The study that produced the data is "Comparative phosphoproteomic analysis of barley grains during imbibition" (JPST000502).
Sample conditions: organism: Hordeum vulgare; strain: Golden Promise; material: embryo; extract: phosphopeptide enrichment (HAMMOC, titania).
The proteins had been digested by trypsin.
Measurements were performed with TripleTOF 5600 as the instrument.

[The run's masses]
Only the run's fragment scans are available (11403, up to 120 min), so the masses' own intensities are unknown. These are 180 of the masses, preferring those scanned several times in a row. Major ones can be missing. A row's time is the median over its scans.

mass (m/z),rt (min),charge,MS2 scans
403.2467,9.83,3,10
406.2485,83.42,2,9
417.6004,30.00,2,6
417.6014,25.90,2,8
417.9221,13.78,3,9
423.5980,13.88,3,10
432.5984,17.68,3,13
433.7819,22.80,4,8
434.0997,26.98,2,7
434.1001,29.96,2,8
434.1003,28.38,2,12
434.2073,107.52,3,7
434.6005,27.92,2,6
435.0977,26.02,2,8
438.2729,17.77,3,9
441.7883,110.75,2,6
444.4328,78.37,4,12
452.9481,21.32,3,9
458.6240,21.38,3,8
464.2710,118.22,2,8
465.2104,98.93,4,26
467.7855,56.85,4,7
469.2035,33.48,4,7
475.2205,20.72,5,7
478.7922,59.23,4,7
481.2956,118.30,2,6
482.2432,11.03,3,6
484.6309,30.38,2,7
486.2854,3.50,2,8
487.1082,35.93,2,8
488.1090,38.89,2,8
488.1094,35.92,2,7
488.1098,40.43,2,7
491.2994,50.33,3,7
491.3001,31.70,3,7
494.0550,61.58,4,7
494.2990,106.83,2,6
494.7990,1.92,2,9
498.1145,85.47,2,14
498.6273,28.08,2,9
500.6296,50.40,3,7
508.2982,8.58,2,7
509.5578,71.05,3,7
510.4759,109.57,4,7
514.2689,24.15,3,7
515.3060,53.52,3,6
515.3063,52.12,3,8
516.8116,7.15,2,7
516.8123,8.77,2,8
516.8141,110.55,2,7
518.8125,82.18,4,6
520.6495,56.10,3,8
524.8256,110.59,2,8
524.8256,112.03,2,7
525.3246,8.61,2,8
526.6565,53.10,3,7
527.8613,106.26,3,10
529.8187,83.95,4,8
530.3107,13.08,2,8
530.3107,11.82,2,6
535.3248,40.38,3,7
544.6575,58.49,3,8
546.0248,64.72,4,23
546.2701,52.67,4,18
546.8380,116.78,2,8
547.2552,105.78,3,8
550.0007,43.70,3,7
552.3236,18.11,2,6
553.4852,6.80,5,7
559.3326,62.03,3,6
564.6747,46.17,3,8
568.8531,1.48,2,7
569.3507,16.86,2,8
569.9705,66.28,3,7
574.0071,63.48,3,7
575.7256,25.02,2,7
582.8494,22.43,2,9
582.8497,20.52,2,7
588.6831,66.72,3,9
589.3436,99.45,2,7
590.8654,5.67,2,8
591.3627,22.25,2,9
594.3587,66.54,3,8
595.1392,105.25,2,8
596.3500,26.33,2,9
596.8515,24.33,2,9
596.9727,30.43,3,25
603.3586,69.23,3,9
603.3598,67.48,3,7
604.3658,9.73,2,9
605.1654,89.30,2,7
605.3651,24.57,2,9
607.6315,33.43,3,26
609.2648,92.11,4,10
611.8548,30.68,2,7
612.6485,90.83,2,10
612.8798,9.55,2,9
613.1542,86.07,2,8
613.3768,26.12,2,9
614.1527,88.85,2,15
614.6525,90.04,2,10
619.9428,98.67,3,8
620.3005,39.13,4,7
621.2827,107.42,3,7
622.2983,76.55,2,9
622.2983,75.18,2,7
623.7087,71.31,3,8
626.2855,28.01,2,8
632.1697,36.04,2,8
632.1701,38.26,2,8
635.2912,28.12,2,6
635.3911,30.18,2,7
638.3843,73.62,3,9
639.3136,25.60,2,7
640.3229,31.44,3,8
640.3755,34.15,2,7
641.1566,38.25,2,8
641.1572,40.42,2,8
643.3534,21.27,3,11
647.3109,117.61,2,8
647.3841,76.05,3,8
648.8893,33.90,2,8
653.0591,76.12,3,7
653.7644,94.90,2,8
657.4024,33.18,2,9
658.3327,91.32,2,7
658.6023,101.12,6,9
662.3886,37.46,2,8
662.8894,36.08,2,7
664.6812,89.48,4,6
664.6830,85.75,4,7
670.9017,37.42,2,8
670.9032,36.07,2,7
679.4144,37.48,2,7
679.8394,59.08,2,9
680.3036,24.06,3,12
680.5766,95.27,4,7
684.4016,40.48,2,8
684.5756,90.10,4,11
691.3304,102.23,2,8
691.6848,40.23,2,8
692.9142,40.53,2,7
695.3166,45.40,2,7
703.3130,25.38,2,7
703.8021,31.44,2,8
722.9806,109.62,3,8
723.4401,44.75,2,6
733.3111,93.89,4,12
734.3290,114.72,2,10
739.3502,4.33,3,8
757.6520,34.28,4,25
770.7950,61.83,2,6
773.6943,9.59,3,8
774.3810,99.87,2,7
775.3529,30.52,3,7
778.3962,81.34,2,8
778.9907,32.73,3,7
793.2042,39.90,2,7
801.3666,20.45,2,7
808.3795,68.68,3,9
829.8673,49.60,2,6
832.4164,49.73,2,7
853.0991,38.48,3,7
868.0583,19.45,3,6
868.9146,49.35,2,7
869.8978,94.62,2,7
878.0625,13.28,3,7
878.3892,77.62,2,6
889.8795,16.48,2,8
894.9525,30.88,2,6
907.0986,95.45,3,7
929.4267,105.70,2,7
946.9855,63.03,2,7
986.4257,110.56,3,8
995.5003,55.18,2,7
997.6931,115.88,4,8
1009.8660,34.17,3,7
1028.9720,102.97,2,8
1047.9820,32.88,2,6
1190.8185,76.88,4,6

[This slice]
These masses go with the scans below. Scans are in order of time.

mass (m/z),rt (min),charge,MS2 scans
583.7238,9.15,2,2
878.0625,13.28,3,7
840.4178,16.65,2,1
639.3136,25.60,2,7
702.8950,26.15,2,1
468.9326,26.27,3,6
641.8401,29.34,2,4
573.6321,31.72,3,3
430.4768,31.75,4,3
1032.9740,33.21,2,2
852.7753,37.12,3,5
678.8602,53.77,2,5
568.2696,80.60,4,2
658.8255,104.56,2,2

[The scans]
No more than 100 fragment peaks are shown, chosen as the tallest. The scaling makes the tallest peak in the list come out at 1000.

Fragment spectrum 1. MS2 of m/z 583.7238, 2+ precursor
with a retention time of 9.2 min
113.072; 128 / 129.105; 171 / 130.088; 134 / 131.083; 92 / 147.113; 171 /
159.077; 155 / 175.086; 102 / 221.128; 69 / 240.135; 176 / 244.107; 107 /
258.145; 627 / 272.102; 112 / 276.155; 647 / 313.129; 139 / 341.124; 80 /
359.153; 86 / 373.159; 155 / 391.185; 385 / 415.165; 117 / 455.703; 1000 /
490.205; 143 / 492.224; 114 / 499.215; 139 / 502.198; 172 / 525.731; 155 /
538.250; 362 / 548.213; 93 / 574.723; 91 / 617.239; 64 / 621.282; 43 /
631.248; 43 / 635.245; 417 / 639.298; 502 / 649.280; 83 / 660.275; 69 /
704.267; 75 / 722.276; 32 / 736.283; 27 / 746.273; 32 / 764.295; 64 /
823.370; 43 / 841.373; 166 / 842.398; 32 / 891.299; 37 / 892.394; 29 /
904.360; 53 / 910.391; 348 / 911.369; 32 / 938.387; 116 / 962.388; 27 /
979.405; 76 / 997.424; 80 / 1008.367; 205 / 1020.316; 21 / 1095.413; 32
Top candidate: SS(ph)SWTFDEK
Confidence: possible, 55%
Not ruled out: SSS(ph)WTFDEK (unlikely, 20%); S(ph)SSWTFDEK (unlikely, 15%); anything else (unlikely, 10%)
Too few site-determining ions to place the modification firmly.
Peaks accounted for (first sequence): 130.088: y1-NH3, 147.113: y1, 258.145: y2-H2O, 276.155: y2, 391.185: y3, 538.250: y4, 574.723: parent-H2O 2+, 621.282: y5-H2O, 639.298: y5, 891.299: b7

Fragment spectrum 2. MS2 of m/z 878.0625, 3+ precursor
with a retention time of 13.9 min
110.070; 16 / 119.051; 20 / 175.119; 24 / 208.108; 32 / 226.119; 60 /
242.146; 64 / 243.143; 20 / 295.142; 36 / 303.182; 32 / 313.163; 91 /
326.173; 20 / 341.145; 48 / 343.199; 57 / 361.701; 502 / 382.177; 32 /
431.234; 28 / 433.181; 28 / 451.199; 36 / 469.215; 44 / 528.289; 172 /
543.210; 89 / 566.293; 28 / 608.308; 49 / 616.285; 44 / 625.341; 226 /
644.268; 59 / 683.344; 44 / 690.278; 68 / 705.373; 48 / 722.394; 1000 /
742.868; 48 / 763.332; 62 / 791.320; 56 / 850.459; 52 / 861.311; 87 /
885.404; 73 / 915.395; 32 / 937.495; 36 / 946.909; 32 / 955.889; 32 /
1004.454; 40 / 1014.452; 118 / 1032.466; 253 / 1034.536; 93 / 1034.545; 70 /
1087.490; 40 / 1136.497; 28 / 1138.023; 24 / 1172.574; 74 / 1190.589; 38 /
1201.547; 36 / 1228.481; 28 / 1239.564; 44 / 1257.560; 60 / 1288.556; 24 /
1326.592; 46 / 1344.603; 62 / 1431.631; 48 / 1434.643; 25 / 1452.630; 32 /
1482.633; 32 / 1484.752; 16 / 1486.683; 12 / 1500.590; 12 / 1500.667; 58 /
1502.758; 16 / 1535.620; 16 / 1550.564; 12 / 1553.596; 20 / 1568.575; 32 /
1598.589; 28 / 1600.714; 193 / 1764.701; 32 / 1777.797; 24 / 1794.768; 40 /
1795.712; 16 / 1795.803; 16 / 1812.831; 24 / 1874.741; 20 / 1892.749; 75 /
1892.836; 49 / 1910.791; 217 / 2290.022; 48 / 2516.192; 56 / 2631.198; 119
Top candidate: IQTPQDSDFPQSSS(ph)PSQPPPQQR
Confidence: probable, 95%
Not ruled out: none
Peaks accounted for: 175.119: y1, 226.119: internal-PQ, 242.146: b2, 303.182: y2, 326.173: b3-NH3, 341.145: internal-PQD, 343.199: b3, 361.701: y6 2+, 431.234: y3, 528.289: y4, 608.308: y5-NH3, 625.341: y5, 683.344: b6, 690.278: internal-PQDSDF, 705.373: y6-NH3, 722.394: y6, 850.459: y7, 885.404: b8, 937.495: y8, 1014.452: b9-H2O, 1032.466: b9, 1034.536: y9, 1136.497: y20-H2O 2+, 1190.589: y11-H3PO4, 1201.547: y10, 1239.564: b11-H2O, 1257.560: b11, 1288.556: y11, 1326.592: b12-H2O, 1344.603: b12, 1431.631: b13, 1500.667: b14-H3PO4, 1502.758: y14-H3PO4, 1600.714: y14, 1764.701: b16-H2O, 1812.831: b17-H3PO4, 1892.749: b17-H2O, 1910.791: b17, 2290.022: y20

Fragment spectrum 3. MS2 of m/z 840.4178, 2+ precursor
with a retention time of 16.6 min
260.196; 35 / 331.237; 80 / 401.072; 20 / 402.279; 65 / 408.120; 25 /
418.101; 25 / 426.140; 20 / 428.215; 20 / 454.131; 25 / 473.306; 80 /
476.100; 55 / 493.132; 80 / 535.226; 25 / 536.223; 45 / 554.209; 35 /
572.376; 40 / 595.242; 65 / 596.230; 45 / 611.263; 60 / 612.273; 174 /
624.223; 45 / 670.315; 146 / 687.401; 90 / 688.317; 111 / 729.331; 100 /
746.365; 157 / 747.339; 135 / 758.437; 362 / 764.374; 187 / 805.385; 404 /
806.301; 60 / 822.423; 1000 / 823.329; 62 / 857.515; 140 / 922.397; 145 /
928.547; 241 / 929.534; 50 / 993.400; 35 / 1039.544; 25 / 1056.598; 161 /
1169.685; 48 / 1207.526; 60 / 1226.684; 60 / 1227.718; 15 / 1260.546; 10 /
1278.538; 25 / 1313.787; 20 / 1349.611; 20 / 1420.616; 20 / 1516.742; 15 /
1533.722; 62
Top candidate: QC(triox)SSGLQAVADVAAAIK
Confidence: probable, 85%
Not ruled out: anything else (unlikely, 15%)
Peaks accounted for: 260.196: y2, 331.237: y3, 454.131: b4, 473.306: y5, 493.132: b5-H2O, 572.376: y6, 596.230: a6, 624.223: b6, 687.401: y7, 758.437: y8, 806.301: b8-NH3, 823.329: b8, 857.515: y9, 922.397: b9, 928.547: y10, 1056.598: y11, 1169.685: y12, 1207.526: b12, 1260.546: b13-H2O, 1278.538: b13, 1349.611: b14, 1420.616: b15, 1533.722: b16

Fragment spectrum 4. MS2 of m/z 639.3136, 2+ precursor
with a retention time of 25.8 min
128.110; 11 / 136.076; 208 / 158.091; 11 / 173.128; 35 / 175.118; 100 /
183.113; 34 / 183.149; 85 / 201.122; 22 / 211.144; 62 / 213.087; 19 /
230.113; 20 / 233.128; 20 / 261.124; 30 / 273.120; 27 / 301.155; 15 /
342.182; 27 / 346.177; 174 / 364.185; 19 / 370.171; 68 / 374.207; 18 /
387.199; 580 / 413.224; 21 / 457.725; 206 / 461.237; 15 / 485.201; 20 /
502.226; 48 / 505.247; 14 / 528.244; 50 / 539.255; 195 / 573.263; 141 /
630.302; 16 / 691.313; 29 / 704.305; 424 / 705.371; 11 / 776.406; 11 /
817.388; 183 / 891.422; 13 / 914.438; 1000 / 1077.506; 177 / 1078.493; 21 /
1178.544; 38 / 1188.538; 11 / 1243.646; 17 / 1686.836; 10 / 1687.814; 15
Top candidate: VTYPIMADPDR
Confidence: confident, 99%
Not ruled out: none
Peaks accounted for: 136.076: imm(Y), 158.091: y1-NH3, 173.128: a2, 175.118: y1, 183.113: b2-H2O, 183.149: internal-PI-CO, 201.122: b2, 211.144: internal-PI, 213.087: internal-DP, 233.128: internal-YP-CO, 261.124: internal-YP, 273.120: y2-NH3, 342.182: internal-PIM, 346.177: b3-H2O, 364.185: b3, 370.171: y3-NH3, 374.207: internal-YPI, 387.199: y3, 413.224: internal-PIMA, 457.725: y8 2+, 461.237: b4, 485.201: y4-NH3, 502.226: y4, 505.247: internal-YPIM, 539.255: y9 2+, 573.263: y5, 630.302: parent-H2O 2+, 704.305: y6, 705.371: b6, 776.406: b7, 817.388: y7, 891.422: b8, 914.438: y8, 1077.506: y9, 1178.544: y10

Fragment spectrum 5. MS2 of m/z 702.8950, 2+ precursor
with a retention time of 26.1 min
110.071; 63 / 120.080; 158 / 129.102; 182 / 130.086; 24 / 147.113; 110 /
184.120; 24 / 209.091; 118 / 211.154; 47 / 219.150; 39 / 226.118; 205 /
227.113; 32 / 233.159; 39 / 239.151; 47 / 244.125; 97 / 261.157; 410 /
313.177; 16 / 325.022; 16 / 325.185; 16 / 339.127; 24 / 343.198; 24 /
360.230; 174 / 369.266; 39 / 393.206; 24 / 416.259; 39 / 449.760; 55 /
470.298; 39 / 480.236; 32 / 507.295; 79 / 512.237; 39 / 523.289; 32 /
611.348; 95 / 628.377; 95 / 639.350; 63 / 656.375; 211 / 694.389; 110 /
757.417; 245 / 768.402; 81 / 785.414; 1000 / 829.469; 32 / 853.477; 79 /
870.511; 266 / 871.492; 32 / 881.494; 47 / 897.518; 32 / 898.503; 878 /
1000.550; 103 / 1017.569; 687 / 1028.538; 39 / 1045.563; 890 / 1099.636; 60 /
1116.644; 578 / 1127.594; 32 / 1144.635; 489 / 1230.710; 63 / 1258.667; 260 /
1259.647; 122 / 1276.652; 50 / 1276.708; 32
Top candidate: RVLTGEELFVNK
Confidence: confident, 99%
Not ruled out: none
Peaks accounted for: 120.080: imm(F), 129.102: y1-H2O, 130.086: y1-NH3, 147.113: y1, 239.151: b2-NH3, 244.125: y2-NH3, 261.157: y2, 343.198: y3-NH3, 360.230: y3, 369.266: b3, 393.206: b7 2+, 449.760: b8 2+, 507.295: y4, 523.289: b9 2+, 628.377: a6, 639.350: b6-NH3, 656.375: b6, 694.389: parent-NH3 2+, 768.402: b7-NH3, 785.414: b7, 870.511: a8, 898.503: b8, 1017.569: a9, 1028.538: b9-NH3, 1045.563: b9, 1116.644: a10, 1127.594: b10-NH3, 1144.635: b10, 1258.667: b11

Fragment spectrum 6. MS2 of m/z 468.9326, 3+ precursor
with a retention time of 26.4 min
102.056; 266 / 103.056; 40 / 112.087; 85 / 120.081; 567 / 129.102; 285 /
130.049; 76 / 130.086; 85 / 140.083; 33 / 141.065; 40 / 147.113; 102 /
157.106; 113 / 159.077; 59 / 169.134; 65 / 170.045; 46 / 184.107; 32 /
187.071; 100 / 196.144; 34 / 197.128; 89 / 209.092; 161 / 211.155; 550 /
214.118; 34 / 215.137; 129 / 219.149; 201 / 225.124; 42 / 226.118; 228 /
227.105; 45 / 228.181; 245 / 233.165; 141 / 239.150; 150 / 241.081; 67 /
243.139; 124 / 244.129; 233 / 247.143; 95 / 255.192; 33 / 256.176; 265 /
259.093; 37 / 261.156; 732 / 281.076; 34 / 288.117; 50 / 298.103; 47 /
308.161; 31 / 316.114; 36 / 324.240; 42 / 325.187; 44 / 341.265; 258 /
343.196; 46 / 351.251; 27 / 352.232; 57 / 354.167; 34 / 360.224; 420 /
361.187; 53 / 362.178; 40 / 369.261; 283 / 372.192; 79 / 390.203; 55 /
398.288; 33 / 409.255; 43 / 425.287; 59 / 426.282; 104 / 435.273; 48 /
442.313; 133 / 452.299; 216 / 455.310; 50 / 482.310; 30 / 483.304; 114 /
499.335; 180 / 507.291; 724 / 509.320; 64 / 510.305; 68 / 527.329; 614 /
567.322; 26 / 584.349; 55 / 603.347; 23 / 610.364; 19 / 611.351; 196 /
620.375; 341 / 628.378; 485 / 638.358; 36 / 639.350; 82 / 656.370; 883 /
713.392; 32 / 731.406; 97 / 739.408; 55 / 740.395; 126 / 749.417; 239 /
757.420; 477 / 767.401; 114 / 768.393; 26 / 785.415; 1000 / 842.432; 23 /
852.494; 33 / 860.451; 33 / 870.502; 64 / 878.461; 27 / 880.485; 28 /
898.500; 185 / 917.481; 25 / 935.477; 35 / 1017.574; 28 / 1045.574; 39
The same neutral mass as scan 5, in a different charge state and at about the same time. Recurring here: scan 5's b6, b7, b8, b9, y1, y2, y3 and y4.
Top candidate: RVLTGEELFVNK
Confidence: confident, 99%
Not ruled out: none
Peaks accounted for: 102.056: imm(E), 112.087: imm(R-NH3), 120.081: b2-NH3 2+, 129.102: y1-H2O, 130.086: y1-NH3, 141.065: internal-TG-H2O, 147.113: y1, 159.077: internal-TG, 187.071: internal-GE, 197.128: internal-LT-H2O, 214.118: internal-VN, 215.137: internal-LT, 219.149: internal-FV-CO, 228.181: a2, 239.150: b2-NH3, 241.081: internal-EE-H2O, 244.129: y2-NH3, 247.143: internal-FV, 256.176: b2, 259.093: internal-EE, 261.156: y2, 288.117: internal-TGE, 298.103: internal-GEE-H2O, 316.114: internal-GEE, 341.265: a3, 343.196: y3-NH3, 351.251: b3-H2O, 352.232: b3-NH3, 360.224: y3, 361.187: internal-FVN, 369.261: b3, 372.192: internal-ELF-H2O, 390.203: internal-ELF, 452.299: b4-H2O, 499.335: a5, 507.291: y4, 509.320: b5-H2O, 510.305: b5-NH3, 527.329: b5, 603.347: y5-NH3, 620.375: y5, 628.378: a6, 638.358: b6-H2O, 639.350: b6-NH3, 656.370: b6, 731.406: y6-H2O, 749.417: y6, 757.420: a7, 767.401: b7-H2O, 768.393: b7-NH3, 785.415: b7, 860.451: y7-H2O, 870.502: a8, 878.461: y7, 880.485: b8-H2O, 898.500: b8, 935.477: y8, 1017.574: a9, 1045.574: b9

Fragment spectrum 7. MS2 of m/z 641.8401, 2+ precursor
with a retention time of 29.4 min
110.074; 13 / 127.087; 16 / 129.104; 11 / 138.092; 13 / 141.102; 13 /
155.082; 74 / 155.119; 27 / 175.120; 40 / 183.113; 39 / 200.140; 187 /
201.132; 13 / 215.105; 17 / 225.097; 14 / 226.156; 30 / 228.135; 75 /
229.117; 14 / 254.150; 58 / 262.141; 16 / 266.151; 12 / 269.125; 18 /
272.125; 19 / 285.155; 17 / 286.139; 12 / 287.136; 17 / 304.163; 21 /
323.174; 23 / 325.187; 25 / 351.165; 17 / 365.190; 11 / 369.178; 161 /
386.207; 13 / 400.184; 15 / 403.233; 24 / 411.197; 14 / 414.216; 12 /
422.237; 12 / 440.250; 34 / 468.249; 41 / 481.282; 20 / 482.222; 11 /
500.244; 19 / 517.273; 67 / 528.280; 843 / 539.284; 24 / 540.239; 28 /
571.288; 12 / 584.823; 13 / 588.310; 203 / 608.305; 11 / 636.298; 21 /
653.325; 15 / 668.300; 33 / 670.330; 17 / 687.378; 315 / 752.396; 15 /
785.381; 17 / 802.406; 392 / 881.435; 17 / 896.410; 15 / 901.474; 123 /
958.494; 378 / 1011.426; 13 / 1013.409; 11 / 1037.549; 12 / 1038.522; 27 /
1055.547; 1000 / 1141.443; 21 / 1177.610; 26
Top candidate: NLPGVDVANVER
Confidence: confident, 99%
Not ruled out: none
Peaks accounted for: 127.087: internal-PG-CO, 155.082: internal-PG, 175.120: y1, 200.140: a2, 215.105: internal-VD, 228.135: b2, 229.117: internal-VE, 254.150: internal-PGV, 272.125: internal-GVD, 285.155: internal-VAN, 286.139: internal-DVA, 287.136: y2-NH3, 304.163: y2, 325.187: b3, 369.178: internal-PGVD, 386.207: y3-NH3, 400.184: internal-DVAN, 403.233: y3, 468.249: internal-PGVDV, 481.282: b5, 500.244: y4-NH3, 517.273: y4, 528.280: y10 2+, 539.284: internal-PGVDVA, 571.288: y5-NH3, 584.823: y11 2+, 588.310: y5, 687.378: y6, 785.381: y7-NH3, 802.406: y7, 901.474: y8, 958.494: y9, 1037.549: y10-H2O, 1038.522: y10-NH3, 1055.547: y10

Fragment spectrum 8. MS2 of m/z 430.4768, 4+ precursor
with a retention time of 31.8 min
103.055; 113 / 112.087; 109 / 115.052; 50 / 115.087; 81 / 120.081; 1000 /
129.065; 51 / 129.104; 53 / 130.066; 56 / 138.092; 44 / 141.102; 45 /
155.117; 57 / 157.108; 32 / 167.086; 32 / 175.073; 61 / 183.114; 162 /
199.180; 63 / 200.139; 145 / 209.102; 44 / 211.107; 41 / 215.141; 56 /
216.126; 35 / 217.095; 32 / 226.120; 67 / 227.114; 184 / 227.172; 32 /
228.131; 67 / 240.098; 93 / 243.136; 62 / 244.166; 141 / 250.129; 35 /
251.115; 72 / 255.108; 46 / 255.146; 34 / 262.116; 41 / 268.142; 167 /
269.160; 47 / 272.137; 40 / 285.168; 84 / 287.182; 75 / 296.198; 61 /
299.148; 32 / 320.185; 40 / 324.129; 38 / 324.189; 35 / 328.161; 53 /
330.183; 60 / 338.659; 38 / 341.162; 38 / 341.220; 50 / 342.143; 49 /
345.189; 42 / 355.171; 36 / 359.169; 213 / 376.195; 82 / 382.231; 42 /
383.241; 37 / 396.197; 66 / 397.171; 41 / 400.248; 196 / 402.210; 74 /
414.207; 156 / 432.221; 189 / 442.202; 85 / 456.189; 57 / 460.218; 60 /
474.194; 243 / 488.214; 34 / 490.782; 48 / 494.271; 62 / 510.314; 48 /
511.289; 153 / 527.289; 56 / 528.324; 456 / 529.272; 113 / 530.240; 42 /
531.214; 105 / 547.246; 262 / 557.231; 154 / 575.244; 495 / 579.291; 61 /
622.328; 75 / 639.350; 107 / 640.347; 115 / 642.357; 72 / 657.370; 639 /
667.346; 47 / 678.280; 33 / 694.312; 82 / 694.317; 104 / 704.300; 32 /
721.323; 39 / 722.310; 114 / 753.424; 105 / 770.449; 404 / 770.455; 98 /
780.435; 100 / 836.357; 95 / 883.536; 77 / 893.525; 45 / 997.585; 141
Top candidate: DSRDTFNLLEQRPK
Confidence: confident, 98%
Not ruled out: none
Peaks accounted for: 112.087: imm(R-NH3), 120.081: imm(F), 129.104: y1-H2O, 175.073: a2, 215.141: internal-LE-CO, 243.136: internal-LE, 244.166: y2, 272.137: internal-RD, 285.168: internal-QR, 320.185: y5-H2O 2+, 341.162: b3-H2O, 341.220: internal-NLL, 342.143: b3-NH3, 359.169: b3, 383.241: y3-NH3, 396.197: internal-EQR-H2O, 414.207: internal-EQR, 456.189: b4-H2O, 460.218: internal-SRDT, 474.194: b4, 490.782: y8-NH3 2+, 510.314: y4-H2O, 528.324: y4, 547.246: a5, 557.231: b5-H2O, 575.244: b5, 639.350: y5-H2O, 640.347: y5-NH3, 657.370: y5, 694.317: a6, 704.300: b6-H2O, 722.310: b6, 753.424: y6-NH3, 770.455: y6, 836.357: b7, 883.536: y7, 997.585: y8

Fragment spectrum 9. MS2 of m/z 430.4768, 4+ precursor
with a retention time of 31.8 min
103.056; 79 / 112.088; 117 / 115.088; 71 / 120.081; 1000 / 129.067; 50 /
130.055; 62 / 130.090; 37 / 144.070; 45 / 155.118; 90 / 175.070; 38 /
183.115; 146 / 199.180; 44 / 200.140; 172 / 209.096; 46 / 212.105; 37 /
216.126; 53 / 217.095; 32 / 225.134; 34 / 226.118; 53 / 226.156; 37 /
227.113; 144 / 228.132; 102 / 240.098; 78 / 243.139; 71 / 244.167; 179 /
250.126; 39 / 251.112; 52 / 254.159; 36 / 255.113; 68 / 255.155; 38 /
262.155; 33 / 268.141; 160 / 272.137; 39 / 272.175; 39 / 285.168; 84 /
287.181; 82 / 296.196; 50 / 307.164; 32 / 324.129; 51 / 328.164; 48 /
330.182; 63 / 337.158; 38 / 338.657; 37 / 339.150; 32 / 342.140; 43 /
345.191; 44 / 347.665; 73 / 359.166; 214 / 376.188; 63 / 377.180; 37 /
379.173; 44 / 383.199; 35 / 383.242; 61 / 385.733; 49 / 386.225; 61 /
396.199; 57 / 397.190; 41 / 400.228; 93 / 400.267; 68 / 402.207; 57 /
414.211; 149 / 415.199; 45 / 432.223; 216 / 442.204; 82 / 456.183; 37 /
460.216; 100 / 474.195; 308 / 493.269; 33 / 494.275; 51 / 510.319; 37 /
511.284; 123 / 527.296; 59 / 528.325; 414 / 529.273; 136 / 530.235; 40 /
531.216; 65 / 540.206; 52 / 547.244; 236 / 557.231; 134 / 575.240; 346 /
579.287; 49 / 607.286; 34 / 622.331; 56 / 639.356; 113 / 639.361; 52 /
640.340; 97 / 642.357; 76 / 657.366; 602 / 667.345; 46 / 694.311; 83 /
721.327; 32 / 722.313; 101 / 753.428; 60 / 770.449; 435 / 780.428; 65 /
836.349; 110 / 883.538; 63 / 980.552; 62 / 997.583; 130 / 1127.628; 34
The same precursor as scan 8 and at about the same time. Shared peaks include scan 8's b6, b7, y2, y4, y5, y6, y7 and y8.
Top candidate: DSRDTFNLLEQRPK
Confidence: confident, 98%
Not ruled out: none
Peaks accounted for: 112.088: imm(R-NH3), 120.081: imm(F), 175.070: a2, 226.156: y2-H2O, 244.167: y2, 254.159: internal-RP, 272.137: internal-RD, 285.168: internal-QR, 342.140: b3-NH3, 359.166: b3, 383.242: y3-NH3, 385.733: y6 2+, 396.199: internal-EQR-H2O, 400.267: y3, 414.211: internal-EQR, 456.183: b4-H2O, 460.216: internal-SRDT, 474.195: b4, 527.296: internal-LEQR, 528.325: y4, 547.244: a5, 557.231: b5-H2O, 575.240: b5, 639.356: y5-H2O, 640.340: y5-NH3, 657.366: y5, 694.311: a6, 722.313: b6, 753.428: y6-NH3, 770.449: y6, 836.349: b7, 883.538: y7, 980.552: y8-NH3, 997.583: y8, 1127.628: y9-NH3

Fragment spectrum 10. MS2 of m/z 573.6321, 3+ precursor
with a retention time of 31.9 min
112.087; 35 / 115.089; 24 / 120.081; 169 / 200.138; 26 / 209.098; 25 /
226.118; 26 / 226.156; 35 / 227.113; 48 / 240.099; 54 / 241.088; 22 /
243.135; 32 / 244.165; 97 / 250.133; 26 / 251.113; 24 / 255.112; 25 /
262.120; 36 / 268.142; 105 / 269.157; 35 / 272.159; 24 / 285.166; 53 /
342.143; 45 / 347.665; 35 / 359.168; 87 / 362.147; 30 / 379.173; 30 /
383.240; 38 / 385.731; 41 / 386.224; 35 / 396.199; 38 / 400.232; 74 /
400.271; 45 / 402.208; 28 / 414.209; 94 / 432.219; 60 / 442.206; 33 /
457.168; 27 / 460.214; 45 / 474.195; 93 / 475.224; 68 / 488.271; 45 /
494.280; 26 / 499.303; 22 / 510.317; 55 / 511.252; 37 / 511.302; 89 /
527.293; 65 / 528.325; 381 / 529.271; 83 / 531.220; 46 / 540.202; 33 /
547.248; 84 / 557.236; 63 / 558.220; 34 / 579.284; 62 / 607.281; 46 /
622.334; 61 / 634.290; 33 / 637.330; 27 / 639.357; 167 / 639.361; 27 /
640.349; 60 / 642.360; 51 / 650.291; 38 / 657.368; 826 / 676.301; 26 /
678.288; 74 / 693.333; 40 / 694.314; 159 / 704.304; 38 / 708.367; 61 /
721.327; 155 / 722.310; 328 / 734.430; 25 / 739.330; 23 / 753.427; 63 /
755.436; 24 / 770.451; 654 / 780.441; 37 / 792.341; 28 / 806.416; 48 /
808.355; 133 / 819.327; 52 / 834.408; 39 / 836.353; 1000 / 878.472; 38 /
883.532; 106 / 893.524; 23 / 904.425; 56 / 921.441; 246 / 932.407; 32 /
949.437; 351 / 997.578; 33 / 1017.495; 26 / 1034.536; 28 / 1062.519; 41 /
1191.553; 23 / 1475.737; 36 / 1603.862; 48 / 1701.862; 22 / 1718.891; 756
Same neutral mass as scan 8, at another charge and at about the same time. Shared peaks include that scan's b6, b7, y2, y4, y5, y6, y7 and y8.
Top candidate: DSRDTFNLLEQRPK
Confidence: confident, 99%
Not ruled out: none
Peaks accounted for: 112.087: imm(R-NH3), 120.081: imm(F), 226.156: y2-H2O, 243.135: internal-LE, 244.165: y2, 262.120: internal-FN, 285.166: internal-QR, 342.143: b3-NH3, 359.168: b3, 383.240: y3-NH3, 385.731: y6 2+, 396.199: internal-EQR-H2O, 400.271: y3, 414.209: internal-EQR, 457.168: b4-NH3, 460.214: internal-SRDT, 474.195: b4, 475.224: b8 2+, 510.317: y4-H2O, 511.302: y4-NH3, 527.293: internal-LEQR, 528.325: y4, 557.236: b5-H2O, 558.220: b5-NH3, 639.357: y5-H2O, 657.368: y5, 694.314: a6, 704.304: b6-H2O, 722.310: b6, 753.427: y6-NH3, 770.451: y6, 808.355: a7, 819.327: b7-NH3, 836.353: b7, 883.532: y7, 921.441: a8, 932.407: b8-NH3, 949.437: b8, 997.578: y8, 1062.519: b9, 1191.553: b10, 1475.737: b12, 1603.862: y13, 1718.891: parent

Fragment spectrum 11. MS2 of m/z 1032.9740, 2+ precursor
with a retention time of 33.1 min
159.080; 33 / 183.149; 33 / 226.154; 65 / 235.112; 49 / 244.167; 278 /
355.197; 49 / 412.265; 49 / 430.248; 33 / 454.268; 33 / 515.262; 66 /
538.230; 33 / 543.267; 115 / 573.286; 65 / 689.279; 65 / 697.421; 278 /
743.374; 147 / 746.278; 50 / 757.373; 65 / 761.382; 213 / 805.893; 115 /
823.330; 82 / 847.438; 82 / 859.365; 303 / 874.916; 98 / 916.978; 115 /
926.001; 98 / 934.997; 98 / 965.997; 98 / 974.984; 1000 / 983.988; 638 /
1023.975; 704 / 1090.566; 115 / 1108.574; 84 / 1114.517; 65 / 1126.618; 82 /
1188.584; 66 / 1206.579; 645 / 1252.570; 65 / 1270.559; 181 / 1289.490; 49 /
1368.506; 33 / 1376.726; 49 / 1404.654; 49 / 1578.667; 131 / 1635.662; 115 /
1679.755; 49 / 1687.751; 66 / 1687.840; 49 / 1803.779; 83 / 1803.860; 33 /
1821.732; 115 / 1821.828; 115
Top candidate: LSSS(ph)PHGIPTGSS(ph)PIGSVPK
Confidence: possible, 40%
Not ruled out: LS(ph)SSPHGIPTGSS(ph)PIGSVPK (unlikely, 20%); LSS(ph)SPHGIPTGSS(ph)PIGSVPK (unlikely, 10%); LSSS(ph)PHGIPTGS(ph)SPIGSVPK (unlikely, 5%); anything else (unlikely, 25%)
Too few site-determining ions to place the modification firmly.
Peaks accounted for (first sequence): 226.154: y2-H2O, 244.167: y2, 355.197: internal-PIGS, 689.279: b6, 697.421: y7, 746.278: b7, 757.373: y15 2+, 761.382: b8-H3PO4, 805.893: y16 2+, 859.365: b8, 983.988: parent-H3PO4 2+, 1023.975: parent-H2O 2+, 1108.574: y12-H3PO4, 1188.584: y12-H2O, 1206.579: y12, 1270.559: b13-H3PO4, 1368.506: b13, 1578.667: b15, 1635.662: b16, 1803.779: b18-H2O

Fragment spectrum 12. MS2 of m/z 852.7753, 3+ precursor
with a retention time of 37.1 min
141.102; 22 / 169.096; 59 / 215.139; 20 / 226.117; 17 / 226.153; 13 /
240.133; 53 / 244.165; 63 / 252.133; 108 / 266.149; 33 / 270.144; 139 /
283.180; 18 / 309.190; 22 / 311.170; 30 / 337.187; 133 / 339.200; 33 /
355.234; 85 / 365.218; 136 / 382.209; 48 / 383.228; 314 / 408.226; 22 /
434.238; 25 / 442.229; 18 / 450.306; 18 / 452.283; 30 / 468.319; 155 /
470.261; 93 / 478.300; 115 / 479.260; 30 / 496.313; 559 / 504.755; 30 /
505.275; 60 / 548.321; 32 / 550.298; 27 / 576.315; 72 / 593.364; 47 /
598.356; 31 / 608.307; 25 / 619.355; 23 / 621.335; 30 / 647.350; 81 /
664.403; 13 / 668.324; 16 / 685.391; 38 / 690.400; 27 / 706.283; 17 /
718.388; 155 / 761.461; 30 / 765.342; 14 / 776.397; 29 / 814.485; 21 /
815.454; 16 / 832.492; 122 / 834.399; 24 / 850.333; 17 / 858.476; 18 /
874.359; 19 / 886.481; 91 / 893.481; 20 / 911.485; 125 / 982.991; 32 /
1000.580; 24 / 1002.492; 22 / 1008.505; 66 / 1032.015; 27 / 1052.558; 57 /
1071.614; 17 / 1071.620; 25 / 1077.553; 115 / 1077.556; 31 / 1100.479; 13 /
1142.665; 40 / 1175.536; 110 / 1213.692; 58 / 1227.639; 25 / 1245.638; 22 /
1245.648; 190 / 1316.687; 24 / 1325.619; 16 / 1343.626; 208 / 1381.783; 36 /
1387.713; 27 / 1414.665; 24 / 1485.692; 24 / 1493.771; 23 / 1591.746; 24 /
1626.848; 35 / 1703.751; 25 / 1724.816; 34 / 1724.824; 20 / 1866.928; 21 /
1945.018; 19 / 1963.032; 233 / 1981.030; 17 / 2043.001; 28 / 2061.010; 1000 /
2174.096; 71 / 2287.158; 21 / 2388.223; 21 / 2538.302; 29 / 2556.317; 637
Top candidate: PATLLPPAAPAAAAPAPS(ph)PESKPEPK
Confidence: probable, 90%
Not ruled out: none
Peaks accounted for: 141.102: a2, 169.096: b2, 215.139: internal-TL, 226.153: y2-H2O, 240.133: internal-PAA, 244.165: y2, 252.133: b3-H2O, 266.149: internal-PPA, 270.144: b3, 311.170: internal-AAPA, 337.187: internal-PPAA, 355.234: a4, 365.218: b4-H2O, 382.209: internal-PAAAA, 383.228: b4, 408.226: internal-PAAPA, 434.238: internal-PPAAP, 442.229: internal-PESK, 468.319: a5, 470.261: y4, 478.300: b5-H2O, 479.260: internal-PAAPAA, 496.313: b5, 505.275: internal-PPAAPA, 593.364: b6, 598.356: y5, 668.324: internal-PESKPE, 685.391: y6, 706.283: internal-PS(ph)PESK, 761.461: b8, 814.485: b9-H2O, 832.492: b9, 893.481: y8-H2O, 911.485: y8, 1000.580: b11, 1071.620: b12, 1077.556: y10-H3PO4, 1142.665: b13, 1175.536: y10, 1213.692: b14, 1245.648: y12-H3PO4, 1316.687: y13-H3PO4, 1325.619: y12-H2O, 1343.626: y12, 1381.783: b16, 1387.713: y14-H3PO4, 1414.665: y13, 1485.692: y14, 1626.848: y17-H3PO4, 1724.824: y17, 1963.032: y21-H3PO4, 2043.001: y21-H2O, 2061.010: y21, 2174.096: y22, 2287.158: y23, 2388.223: y24, 2556.317: parent

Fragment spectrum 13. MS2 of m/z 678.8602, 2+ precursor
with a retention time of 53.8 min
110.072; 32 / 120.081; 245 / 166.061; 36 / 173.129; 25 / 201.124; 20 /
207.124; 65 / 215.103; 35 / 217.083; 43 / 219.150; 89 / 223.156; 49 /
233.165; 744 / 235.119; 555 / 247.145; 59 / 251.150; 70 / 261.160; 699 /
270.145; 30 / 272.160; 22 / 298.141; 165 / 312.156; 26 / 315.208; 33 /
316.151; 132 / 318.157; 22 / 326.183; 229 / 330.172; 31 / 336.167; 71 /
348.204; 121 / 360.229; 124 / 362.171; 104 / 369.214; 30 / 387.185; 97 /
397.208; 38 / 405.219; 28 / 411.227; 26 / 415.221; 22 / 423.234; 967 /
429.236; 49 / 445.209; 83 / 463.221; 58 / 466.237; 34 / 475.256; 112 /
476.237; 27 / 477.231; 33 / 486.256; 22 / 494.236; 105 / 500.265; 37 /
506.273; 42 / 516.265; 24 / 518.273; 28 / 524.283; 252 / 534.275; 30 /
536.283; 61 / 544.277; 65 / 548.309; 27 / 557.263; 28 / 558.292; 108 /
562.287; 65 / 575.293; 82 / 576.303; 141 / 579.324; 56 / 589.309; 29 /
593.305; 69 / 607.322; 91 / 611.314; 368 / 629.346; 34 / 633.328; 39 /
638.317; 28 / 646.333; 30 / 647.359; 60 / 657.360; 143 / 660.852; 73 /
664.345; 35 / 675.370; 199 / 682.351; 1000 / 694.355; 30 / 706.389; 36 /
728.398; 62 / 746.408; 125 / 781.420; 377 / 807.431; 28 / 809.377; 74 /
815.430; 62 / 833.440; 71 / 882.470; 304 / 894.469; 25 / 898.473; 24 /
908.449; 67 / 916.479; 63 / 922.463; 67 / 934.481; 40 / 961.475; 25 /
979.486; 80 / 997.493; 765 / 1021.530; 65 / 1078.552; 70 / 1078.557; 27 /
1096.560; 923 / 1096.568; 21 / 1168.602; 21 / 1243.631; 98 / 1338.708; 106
Top candidate: IFVDTVASTPHIG
Confidence: confident, 99%
Not ruled out: none
Peaks accounted for: 110.072: imm(H), 120.081: imm(F), 173.129: internal-TV-CO, 201.124: internal-TV, 207.124: internal-PH-CO, 215.103: internal-VD, 217.083: internal-DT, 219.150: internal-FV-CO, 223.156: internal-HI-CO, 233.165: a2, 235.119: internal-PH, 247.145: internal-FV, 251.150: internal-HI, 261.160: b2, 272.160: internal-TVA, 298.141: internal-VDT-H2O, 316.151: internal-VDT, 318.157: internal-TPH-H2O, 326.183: y3, 336.167: internal-TPH, 348.204: internal-PHI, 360.229: b3, 362.171: internal-FVD, 387.185: internal-DTVA, 415.221: internal-VDTV, 423.234: y4, 463.221: internal-FVDT, 475.256: b4, 506.273: y5-H2O, 524.283: y5, 548.309: a5, 558.292: b5-H2O, 576.303: b5, 593.305: y6-H2O, 611.314: y6, 657.360: b6-H2O, 664.345: y7-H2O, 675.370: b6, 682.351: y7, 728.398: b7-H2O, 746.408: b7, 781.420: y8, 815.430: b8-H2O, 833.440: b8, 882.470: y9, 916.479: b9-H2O, 934.481: b9, 979.486: y10-H2O, 997.493: y10, 1078.552: y11-H2O, 1096.560: y11, 1168.602: b11, 1243.631: y12

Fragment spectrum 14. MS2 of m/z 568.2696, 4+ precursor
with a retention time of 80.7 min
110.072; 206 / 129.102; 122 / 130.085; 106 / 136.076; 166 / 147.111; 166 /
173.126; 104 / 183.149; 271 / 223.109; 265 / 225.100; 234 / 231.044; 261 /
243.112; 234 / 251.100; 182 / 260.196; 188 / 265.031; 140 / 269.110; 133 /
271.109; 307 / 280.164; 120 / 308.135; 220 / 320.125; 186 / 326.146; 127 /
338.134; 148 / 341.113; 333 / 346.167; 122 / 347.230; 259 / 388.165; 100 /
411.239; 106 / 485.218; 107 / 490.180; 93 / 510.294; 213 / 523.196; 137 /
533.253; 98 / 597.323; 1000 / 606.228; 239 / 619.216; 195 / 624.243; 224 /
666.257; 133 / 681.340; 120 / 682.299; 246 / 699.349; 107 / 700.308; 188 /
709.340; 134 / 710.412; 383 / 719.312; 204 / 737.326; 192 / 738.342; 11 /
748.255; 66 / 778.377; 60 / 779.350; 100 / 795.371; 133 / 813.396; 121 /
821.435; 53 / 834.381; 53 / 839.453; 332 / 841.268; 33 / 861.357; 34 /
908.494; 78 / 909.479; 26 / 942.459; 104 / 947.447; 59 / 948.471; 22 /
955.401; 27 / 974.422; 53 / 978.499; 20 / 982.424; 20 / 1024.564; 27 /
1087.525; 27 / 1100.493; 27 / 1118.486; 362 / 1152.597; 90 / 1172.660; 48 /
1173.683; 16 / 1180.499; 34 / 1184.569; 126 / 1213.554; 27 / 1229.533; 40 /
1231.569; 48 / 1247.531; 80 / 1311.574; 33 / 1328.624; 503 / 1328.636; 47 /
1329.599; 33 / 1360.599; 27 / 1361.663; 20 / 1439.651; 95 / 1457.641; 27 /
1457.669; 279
Top candidate: NPYSHTIPIC(gsh)EISYSLK
Confidence: probable, 85%
Not ruled out: anything else (unlikely, 15%)
Peaks accounted for: 110.072: imm(H), 129.102: y1-H2O, 130.085: y1-NH3, 136.076: imm(Y), 147.111: y1, 260.196: y2, 308.135: internal-SHT-H2O, 320.125: internal-SYS-H2O, 326.146: internal-SHT, 338.134: internal-SYS, 347.230: y3, 388.165: internal-YSH, 485.218: internal-PYSH, 510.294: y4, 597.323: y5, 682.299: b6-H2O, 699.349: internal-PYSHTI, 700.308: b6, 710.412: y6, 795.371: b7-H2O, 813.396: b7, 821.435: y7-H2O, 839.453: y7, 1229.533: y8-H2O, 1247.531: y8, 1360.599: y9, 1439.651: y10-H2O, 1457.669: y10

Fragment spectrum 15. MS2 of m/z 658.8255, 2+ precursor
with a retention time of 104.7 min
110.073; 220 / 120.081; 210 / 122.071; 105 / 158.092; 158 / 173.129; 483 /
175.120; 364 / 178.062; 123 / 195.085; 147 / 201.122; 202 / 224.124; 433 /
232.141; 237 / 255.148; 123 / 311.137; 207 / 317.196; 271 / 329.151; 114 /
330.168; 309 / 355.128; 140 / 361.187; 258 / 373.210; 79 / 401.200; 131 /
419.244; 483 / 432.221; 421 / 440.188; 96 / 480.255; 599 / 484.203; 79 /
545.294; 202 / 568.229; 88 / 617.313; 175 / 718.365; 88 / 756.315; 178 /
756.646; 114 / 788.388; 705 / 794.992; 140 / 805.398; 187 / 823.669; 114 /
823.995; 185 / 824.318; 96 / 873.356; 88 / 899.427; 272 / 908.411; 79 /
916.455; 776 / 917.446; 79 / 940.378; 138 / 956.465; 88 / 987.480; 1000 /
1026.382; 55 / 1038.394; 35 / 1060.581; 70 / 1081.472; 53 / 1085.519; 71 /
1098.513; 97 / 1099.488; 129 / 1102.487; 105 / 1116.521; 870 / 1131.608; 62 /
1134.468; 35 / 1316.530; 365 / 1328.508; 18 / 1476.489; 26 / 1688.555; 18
Top candidate: SLEAQENLAEGR
Confidence: confident, 99%
Not ruled out: none
Peaks accounted for: 158.092: y1-NH3, 173.129: a2, 175.120: y1, 201.122: b2, 232.141: y2, 330.168: b3, 361.187: y3, 373.210: a4, 401.200: b4, 432.221: y4, 545.294: y5, 788.388: y7, 899.427: y8-NH3, 916.455: y8, 956.465: b9, 987.480: y9, 1085.519: b10, 1098.513: y10-H2O, 1099.488: y10-NH3, 1116.521: y10

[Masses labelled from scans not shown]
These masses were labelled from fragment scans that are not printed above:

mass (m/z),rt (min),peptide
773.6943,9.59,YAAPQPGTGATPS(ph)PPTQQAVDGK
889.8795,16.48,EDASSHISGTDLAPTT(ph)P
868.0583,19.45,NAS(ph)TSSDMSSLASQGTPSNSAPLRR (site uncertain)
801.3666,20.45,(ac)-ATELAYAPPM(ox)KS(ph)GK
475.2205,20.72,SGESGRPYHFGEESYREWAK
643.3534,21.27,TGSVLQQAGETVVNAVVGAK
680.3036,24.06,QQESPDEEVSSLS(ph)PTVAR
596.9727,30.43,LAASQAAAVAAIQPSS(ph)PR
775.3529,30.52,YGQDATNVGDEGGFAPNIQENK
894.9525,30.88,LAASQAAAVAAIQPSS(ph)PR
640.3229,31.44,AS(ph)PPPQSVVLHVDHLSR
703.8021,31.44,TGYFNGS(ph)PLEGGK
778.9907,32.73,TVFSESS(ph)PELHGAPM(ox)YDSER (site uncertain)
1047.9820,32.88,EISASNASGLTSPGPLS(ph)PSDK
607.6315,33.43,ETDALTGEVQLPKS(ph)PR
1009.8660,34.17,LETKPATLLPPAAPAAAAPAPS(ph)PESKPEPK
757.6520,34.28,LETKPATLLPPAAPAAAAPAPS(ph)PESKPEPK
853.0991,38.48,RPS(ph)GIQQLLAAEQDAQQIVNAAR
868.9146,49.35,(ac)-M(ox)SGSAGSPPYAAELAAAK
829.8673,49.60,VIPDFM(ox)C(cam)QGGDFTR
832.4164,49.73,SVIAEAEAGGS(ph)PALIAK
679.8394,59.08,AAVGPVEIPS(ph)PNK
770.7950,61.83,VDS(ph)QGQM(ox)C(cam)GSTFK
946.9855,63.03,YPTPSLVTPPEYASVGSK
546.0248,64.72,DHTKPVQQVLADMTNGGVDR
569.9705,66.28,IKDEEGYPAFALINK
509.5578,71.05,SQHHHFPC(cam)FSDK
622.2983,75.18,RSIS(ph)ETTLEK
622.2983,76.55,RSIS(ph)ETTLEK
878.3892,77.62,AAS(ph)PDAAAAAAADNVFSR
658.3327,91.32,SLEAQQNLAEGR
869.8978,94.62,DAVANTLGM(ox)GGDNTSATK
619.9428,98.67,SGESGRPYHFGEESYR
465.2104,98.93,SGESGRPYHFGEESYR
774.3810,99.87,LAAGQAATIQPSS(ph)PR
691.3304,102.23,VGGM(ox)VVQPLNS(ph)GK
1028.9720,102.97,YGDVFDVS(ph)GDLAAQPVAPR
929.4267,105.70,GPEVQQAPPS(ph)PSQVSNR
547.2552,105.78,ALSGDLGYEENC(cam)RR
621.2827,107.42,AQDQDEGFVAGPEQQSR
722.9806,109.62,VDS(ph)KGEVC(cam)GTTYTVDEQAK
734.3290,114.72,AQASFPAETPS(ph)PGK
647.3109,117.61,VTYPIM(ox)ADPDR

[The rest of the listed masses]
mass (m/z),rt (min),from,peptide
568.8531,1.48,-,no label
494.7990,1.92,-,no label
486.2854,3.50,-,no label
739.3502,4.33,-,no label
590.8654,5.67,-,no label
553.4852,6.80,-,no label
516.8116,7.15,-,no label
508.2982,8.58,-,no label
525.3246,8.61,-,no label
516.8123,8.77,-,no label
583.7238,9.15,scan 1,SS(ph)SWTFDEK (site uncertain)
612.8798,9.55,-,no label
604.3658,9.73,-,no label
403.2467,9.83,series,"probably a PEG-type polymer or detergent, one of a series with steps of C2H4O"
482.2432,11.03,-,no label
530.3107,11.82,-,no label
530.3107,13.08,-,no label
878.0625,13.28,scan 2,IQTPQDSDFPQSSS(ph)PSQPPPQQR
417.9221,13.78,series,"probably a PEG-type polymer or detergent, one of a series with steps of C2H4O"
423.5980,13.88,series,"probably a PEG-type polymer or detergent, one of a series with steps of C2H4O"
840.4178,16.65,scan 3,QC(triox)SSGLQAVADVAAAIK
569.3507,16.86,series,"probably a PEG-type polymer or detergent, one of a series with steps of C2H4O"
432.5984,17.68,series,"probably a PEG-type polymer or detergent, one of a series with steps of C2H4O"
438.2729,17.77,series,"probably a PEG-type polymer or detergent, one of a series with steps of C2H4O"
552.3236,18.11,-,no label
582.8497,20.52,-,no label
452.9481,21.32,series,"probably a PEG-type polymer or detergent, one of a series with steps of C2H4O"
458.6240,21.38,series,"probably a PEG-type polymer or detergent, one of a series with steps of C2H4O"
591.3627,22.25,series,"probably a PEG-type polymer or detergent, one of a series with steps of C2H4O"
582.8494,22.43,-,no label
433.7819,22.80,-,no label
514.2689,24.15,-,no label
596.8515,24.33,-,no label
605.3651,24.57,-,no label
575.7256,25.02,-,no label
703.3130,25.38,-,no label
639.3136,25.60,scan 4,VTYPIMADPDR
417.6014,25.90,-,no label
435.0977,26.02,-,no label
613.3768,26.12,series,"probably a PEG-type polymer or detergent, one of a series with steps of C2H4O"
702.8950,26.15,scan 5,RVLTGEELFVNK
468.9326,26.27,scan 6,RVLTGEELFVNK
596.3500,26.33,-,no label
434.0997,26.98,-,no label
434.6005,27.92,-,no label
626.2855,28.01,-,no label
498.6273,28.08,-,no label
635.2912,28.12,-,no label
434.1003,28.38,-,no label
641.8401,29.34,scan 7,NLPGVDVANVER
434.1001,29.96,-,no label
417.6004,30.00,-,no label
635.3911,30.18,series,"probably a PEG-type polymer or detergent, one of a series with steps of C2H4O"
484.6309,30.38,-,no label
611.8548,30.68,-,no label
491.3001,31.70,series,"probably a PEG-type polymer or detergent, one of a series with steps of C2H4O"
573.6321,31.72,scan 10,DSRDTFNLLEQRPK
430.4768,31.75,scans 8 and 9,DSRDTFNLLEQRPK
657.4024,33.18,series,"probably a PEG-type polymer or detergent, one of a series with steps of C2H4O"
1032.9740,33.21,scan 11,LSSS(ph)PHGIPTGSS(ph)PIGSVPK (only a guess)
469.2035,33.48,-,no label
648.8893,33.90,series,"probably a PEG-type polymer or detergent, one of a series with steps of C2H4O"
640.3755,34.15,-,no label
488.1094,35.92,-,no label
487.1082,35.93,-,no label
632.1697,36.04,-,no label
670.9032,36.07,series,"probably a PEG-type polymer or detergent, one of a series with steps of C2H4O"
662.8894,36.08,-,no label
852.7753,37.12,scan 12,PATLLPPAAPAAAAPAPS(ph)PESKPEPK
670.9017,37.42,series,"probably a PEG-type polymer or detergent, one of a series with steps of C2H4O"
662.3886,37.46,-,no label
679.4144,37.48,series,"probably a PEG-type polymer or detergent, one of a series with steps of C2H4O"
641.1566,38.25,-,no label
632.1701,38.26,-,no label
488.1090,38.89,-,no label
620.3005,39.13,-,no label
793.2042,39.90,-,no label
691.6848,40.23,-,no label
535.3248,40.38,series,"probably a PEG-type polymer or detergent, one of a series with steps of C2H4O"
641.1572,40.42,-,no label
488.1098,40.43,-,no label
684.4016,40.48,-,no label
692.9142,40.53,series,"probably a PEG-type polymer or detergent, one of a series with steps of C2H4O"
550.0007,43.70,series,"probably a PEG-type polymer or detergent, one of a series with steps of C2H4O"
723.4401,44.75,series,"probably a PEG-type polymer or detergent, one of a series with steps of C2H4O"
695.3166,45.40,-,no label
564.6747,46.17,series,"probably a PEG-type polymer or detergent, one of a series with steps of C2H4O"
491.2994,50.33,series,"probably a PEG-type polymer or detergent, one of a series with steps of C2H4O"
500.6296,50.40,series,"probably a PEG-type polymer or detergent, one of a series with steps of C2H4O"
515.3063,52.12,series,"probably a PEG-type polymer or detergent, one of a series with steps of C2H4O"
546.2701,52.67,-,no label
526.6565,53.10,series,"probably a PEG-type polymer or detergent, one of a series with steps of C2H4O"
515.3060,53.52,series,"probably a PEG-type polymer or detergent, one of a series with steps of C2H4O"
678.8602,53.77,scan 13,IFVDTVASTPHIG
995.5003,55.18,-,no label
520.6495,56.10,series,"probably a PEG-type polymer or detergent, one of a series with steps of C2H4O"
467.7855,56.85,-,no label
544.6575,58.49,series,"probably a PEG-type polymer or detergent, one of a series with steps of C2H4O"
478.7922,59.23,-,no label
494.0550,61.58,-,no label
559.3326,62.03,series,"probably a PEG-type polymer or detergent, one of a series with steps of C2H4O"
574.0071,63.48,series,"probably a PEG-type polymer or detergent, one of a series with steps of C2H4O"
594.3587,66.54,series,"probably a PEG-type polymer or detergent, one of a series with steps of C2H4O"
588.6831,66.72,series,"probably a PEG-type polymer or detergent, one of a series with steps of C2H4O"
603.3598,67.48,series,"probably a PEG-type polymer or detergent, one of a series with steps of C2H4O"
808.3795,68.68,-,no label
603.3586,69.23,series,"probably a PEG-type polymer or detergent, one of a series with steps of C2H4O"
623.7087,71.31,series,"probably a PEG-type polymer or detergent, one of a series with steps of C2H4O"
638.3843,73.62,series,"probably a PEG-type polymer or detergent, one of a series with steps of C2H4O"
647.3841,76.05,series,"probably a PEG-type polymer or detergent, one of a series with steps of C2H4O"
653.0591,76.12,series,"probably a PEG-type polymer or detergent, one of a series with steps of C2H4O"
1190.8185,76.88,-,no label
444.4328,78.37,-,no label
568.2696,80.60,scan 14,NPYSHTIPIC(gsh)EISYSLK
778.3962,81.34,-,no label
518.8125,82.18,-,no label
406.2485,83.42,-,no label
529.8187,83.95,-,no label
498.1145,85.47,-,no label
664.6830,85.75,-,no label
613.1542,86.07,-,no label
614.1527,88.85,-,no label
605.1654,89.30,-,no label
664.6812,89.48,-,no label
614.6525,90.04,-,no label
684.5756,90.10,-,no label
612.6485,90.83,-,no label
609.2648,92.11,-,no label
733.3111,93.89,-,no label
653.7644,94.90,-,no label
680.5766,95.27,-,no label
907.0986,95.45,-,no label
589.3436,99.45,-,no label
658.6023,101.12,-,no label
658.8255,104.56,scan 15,SLEAQENLAEGR
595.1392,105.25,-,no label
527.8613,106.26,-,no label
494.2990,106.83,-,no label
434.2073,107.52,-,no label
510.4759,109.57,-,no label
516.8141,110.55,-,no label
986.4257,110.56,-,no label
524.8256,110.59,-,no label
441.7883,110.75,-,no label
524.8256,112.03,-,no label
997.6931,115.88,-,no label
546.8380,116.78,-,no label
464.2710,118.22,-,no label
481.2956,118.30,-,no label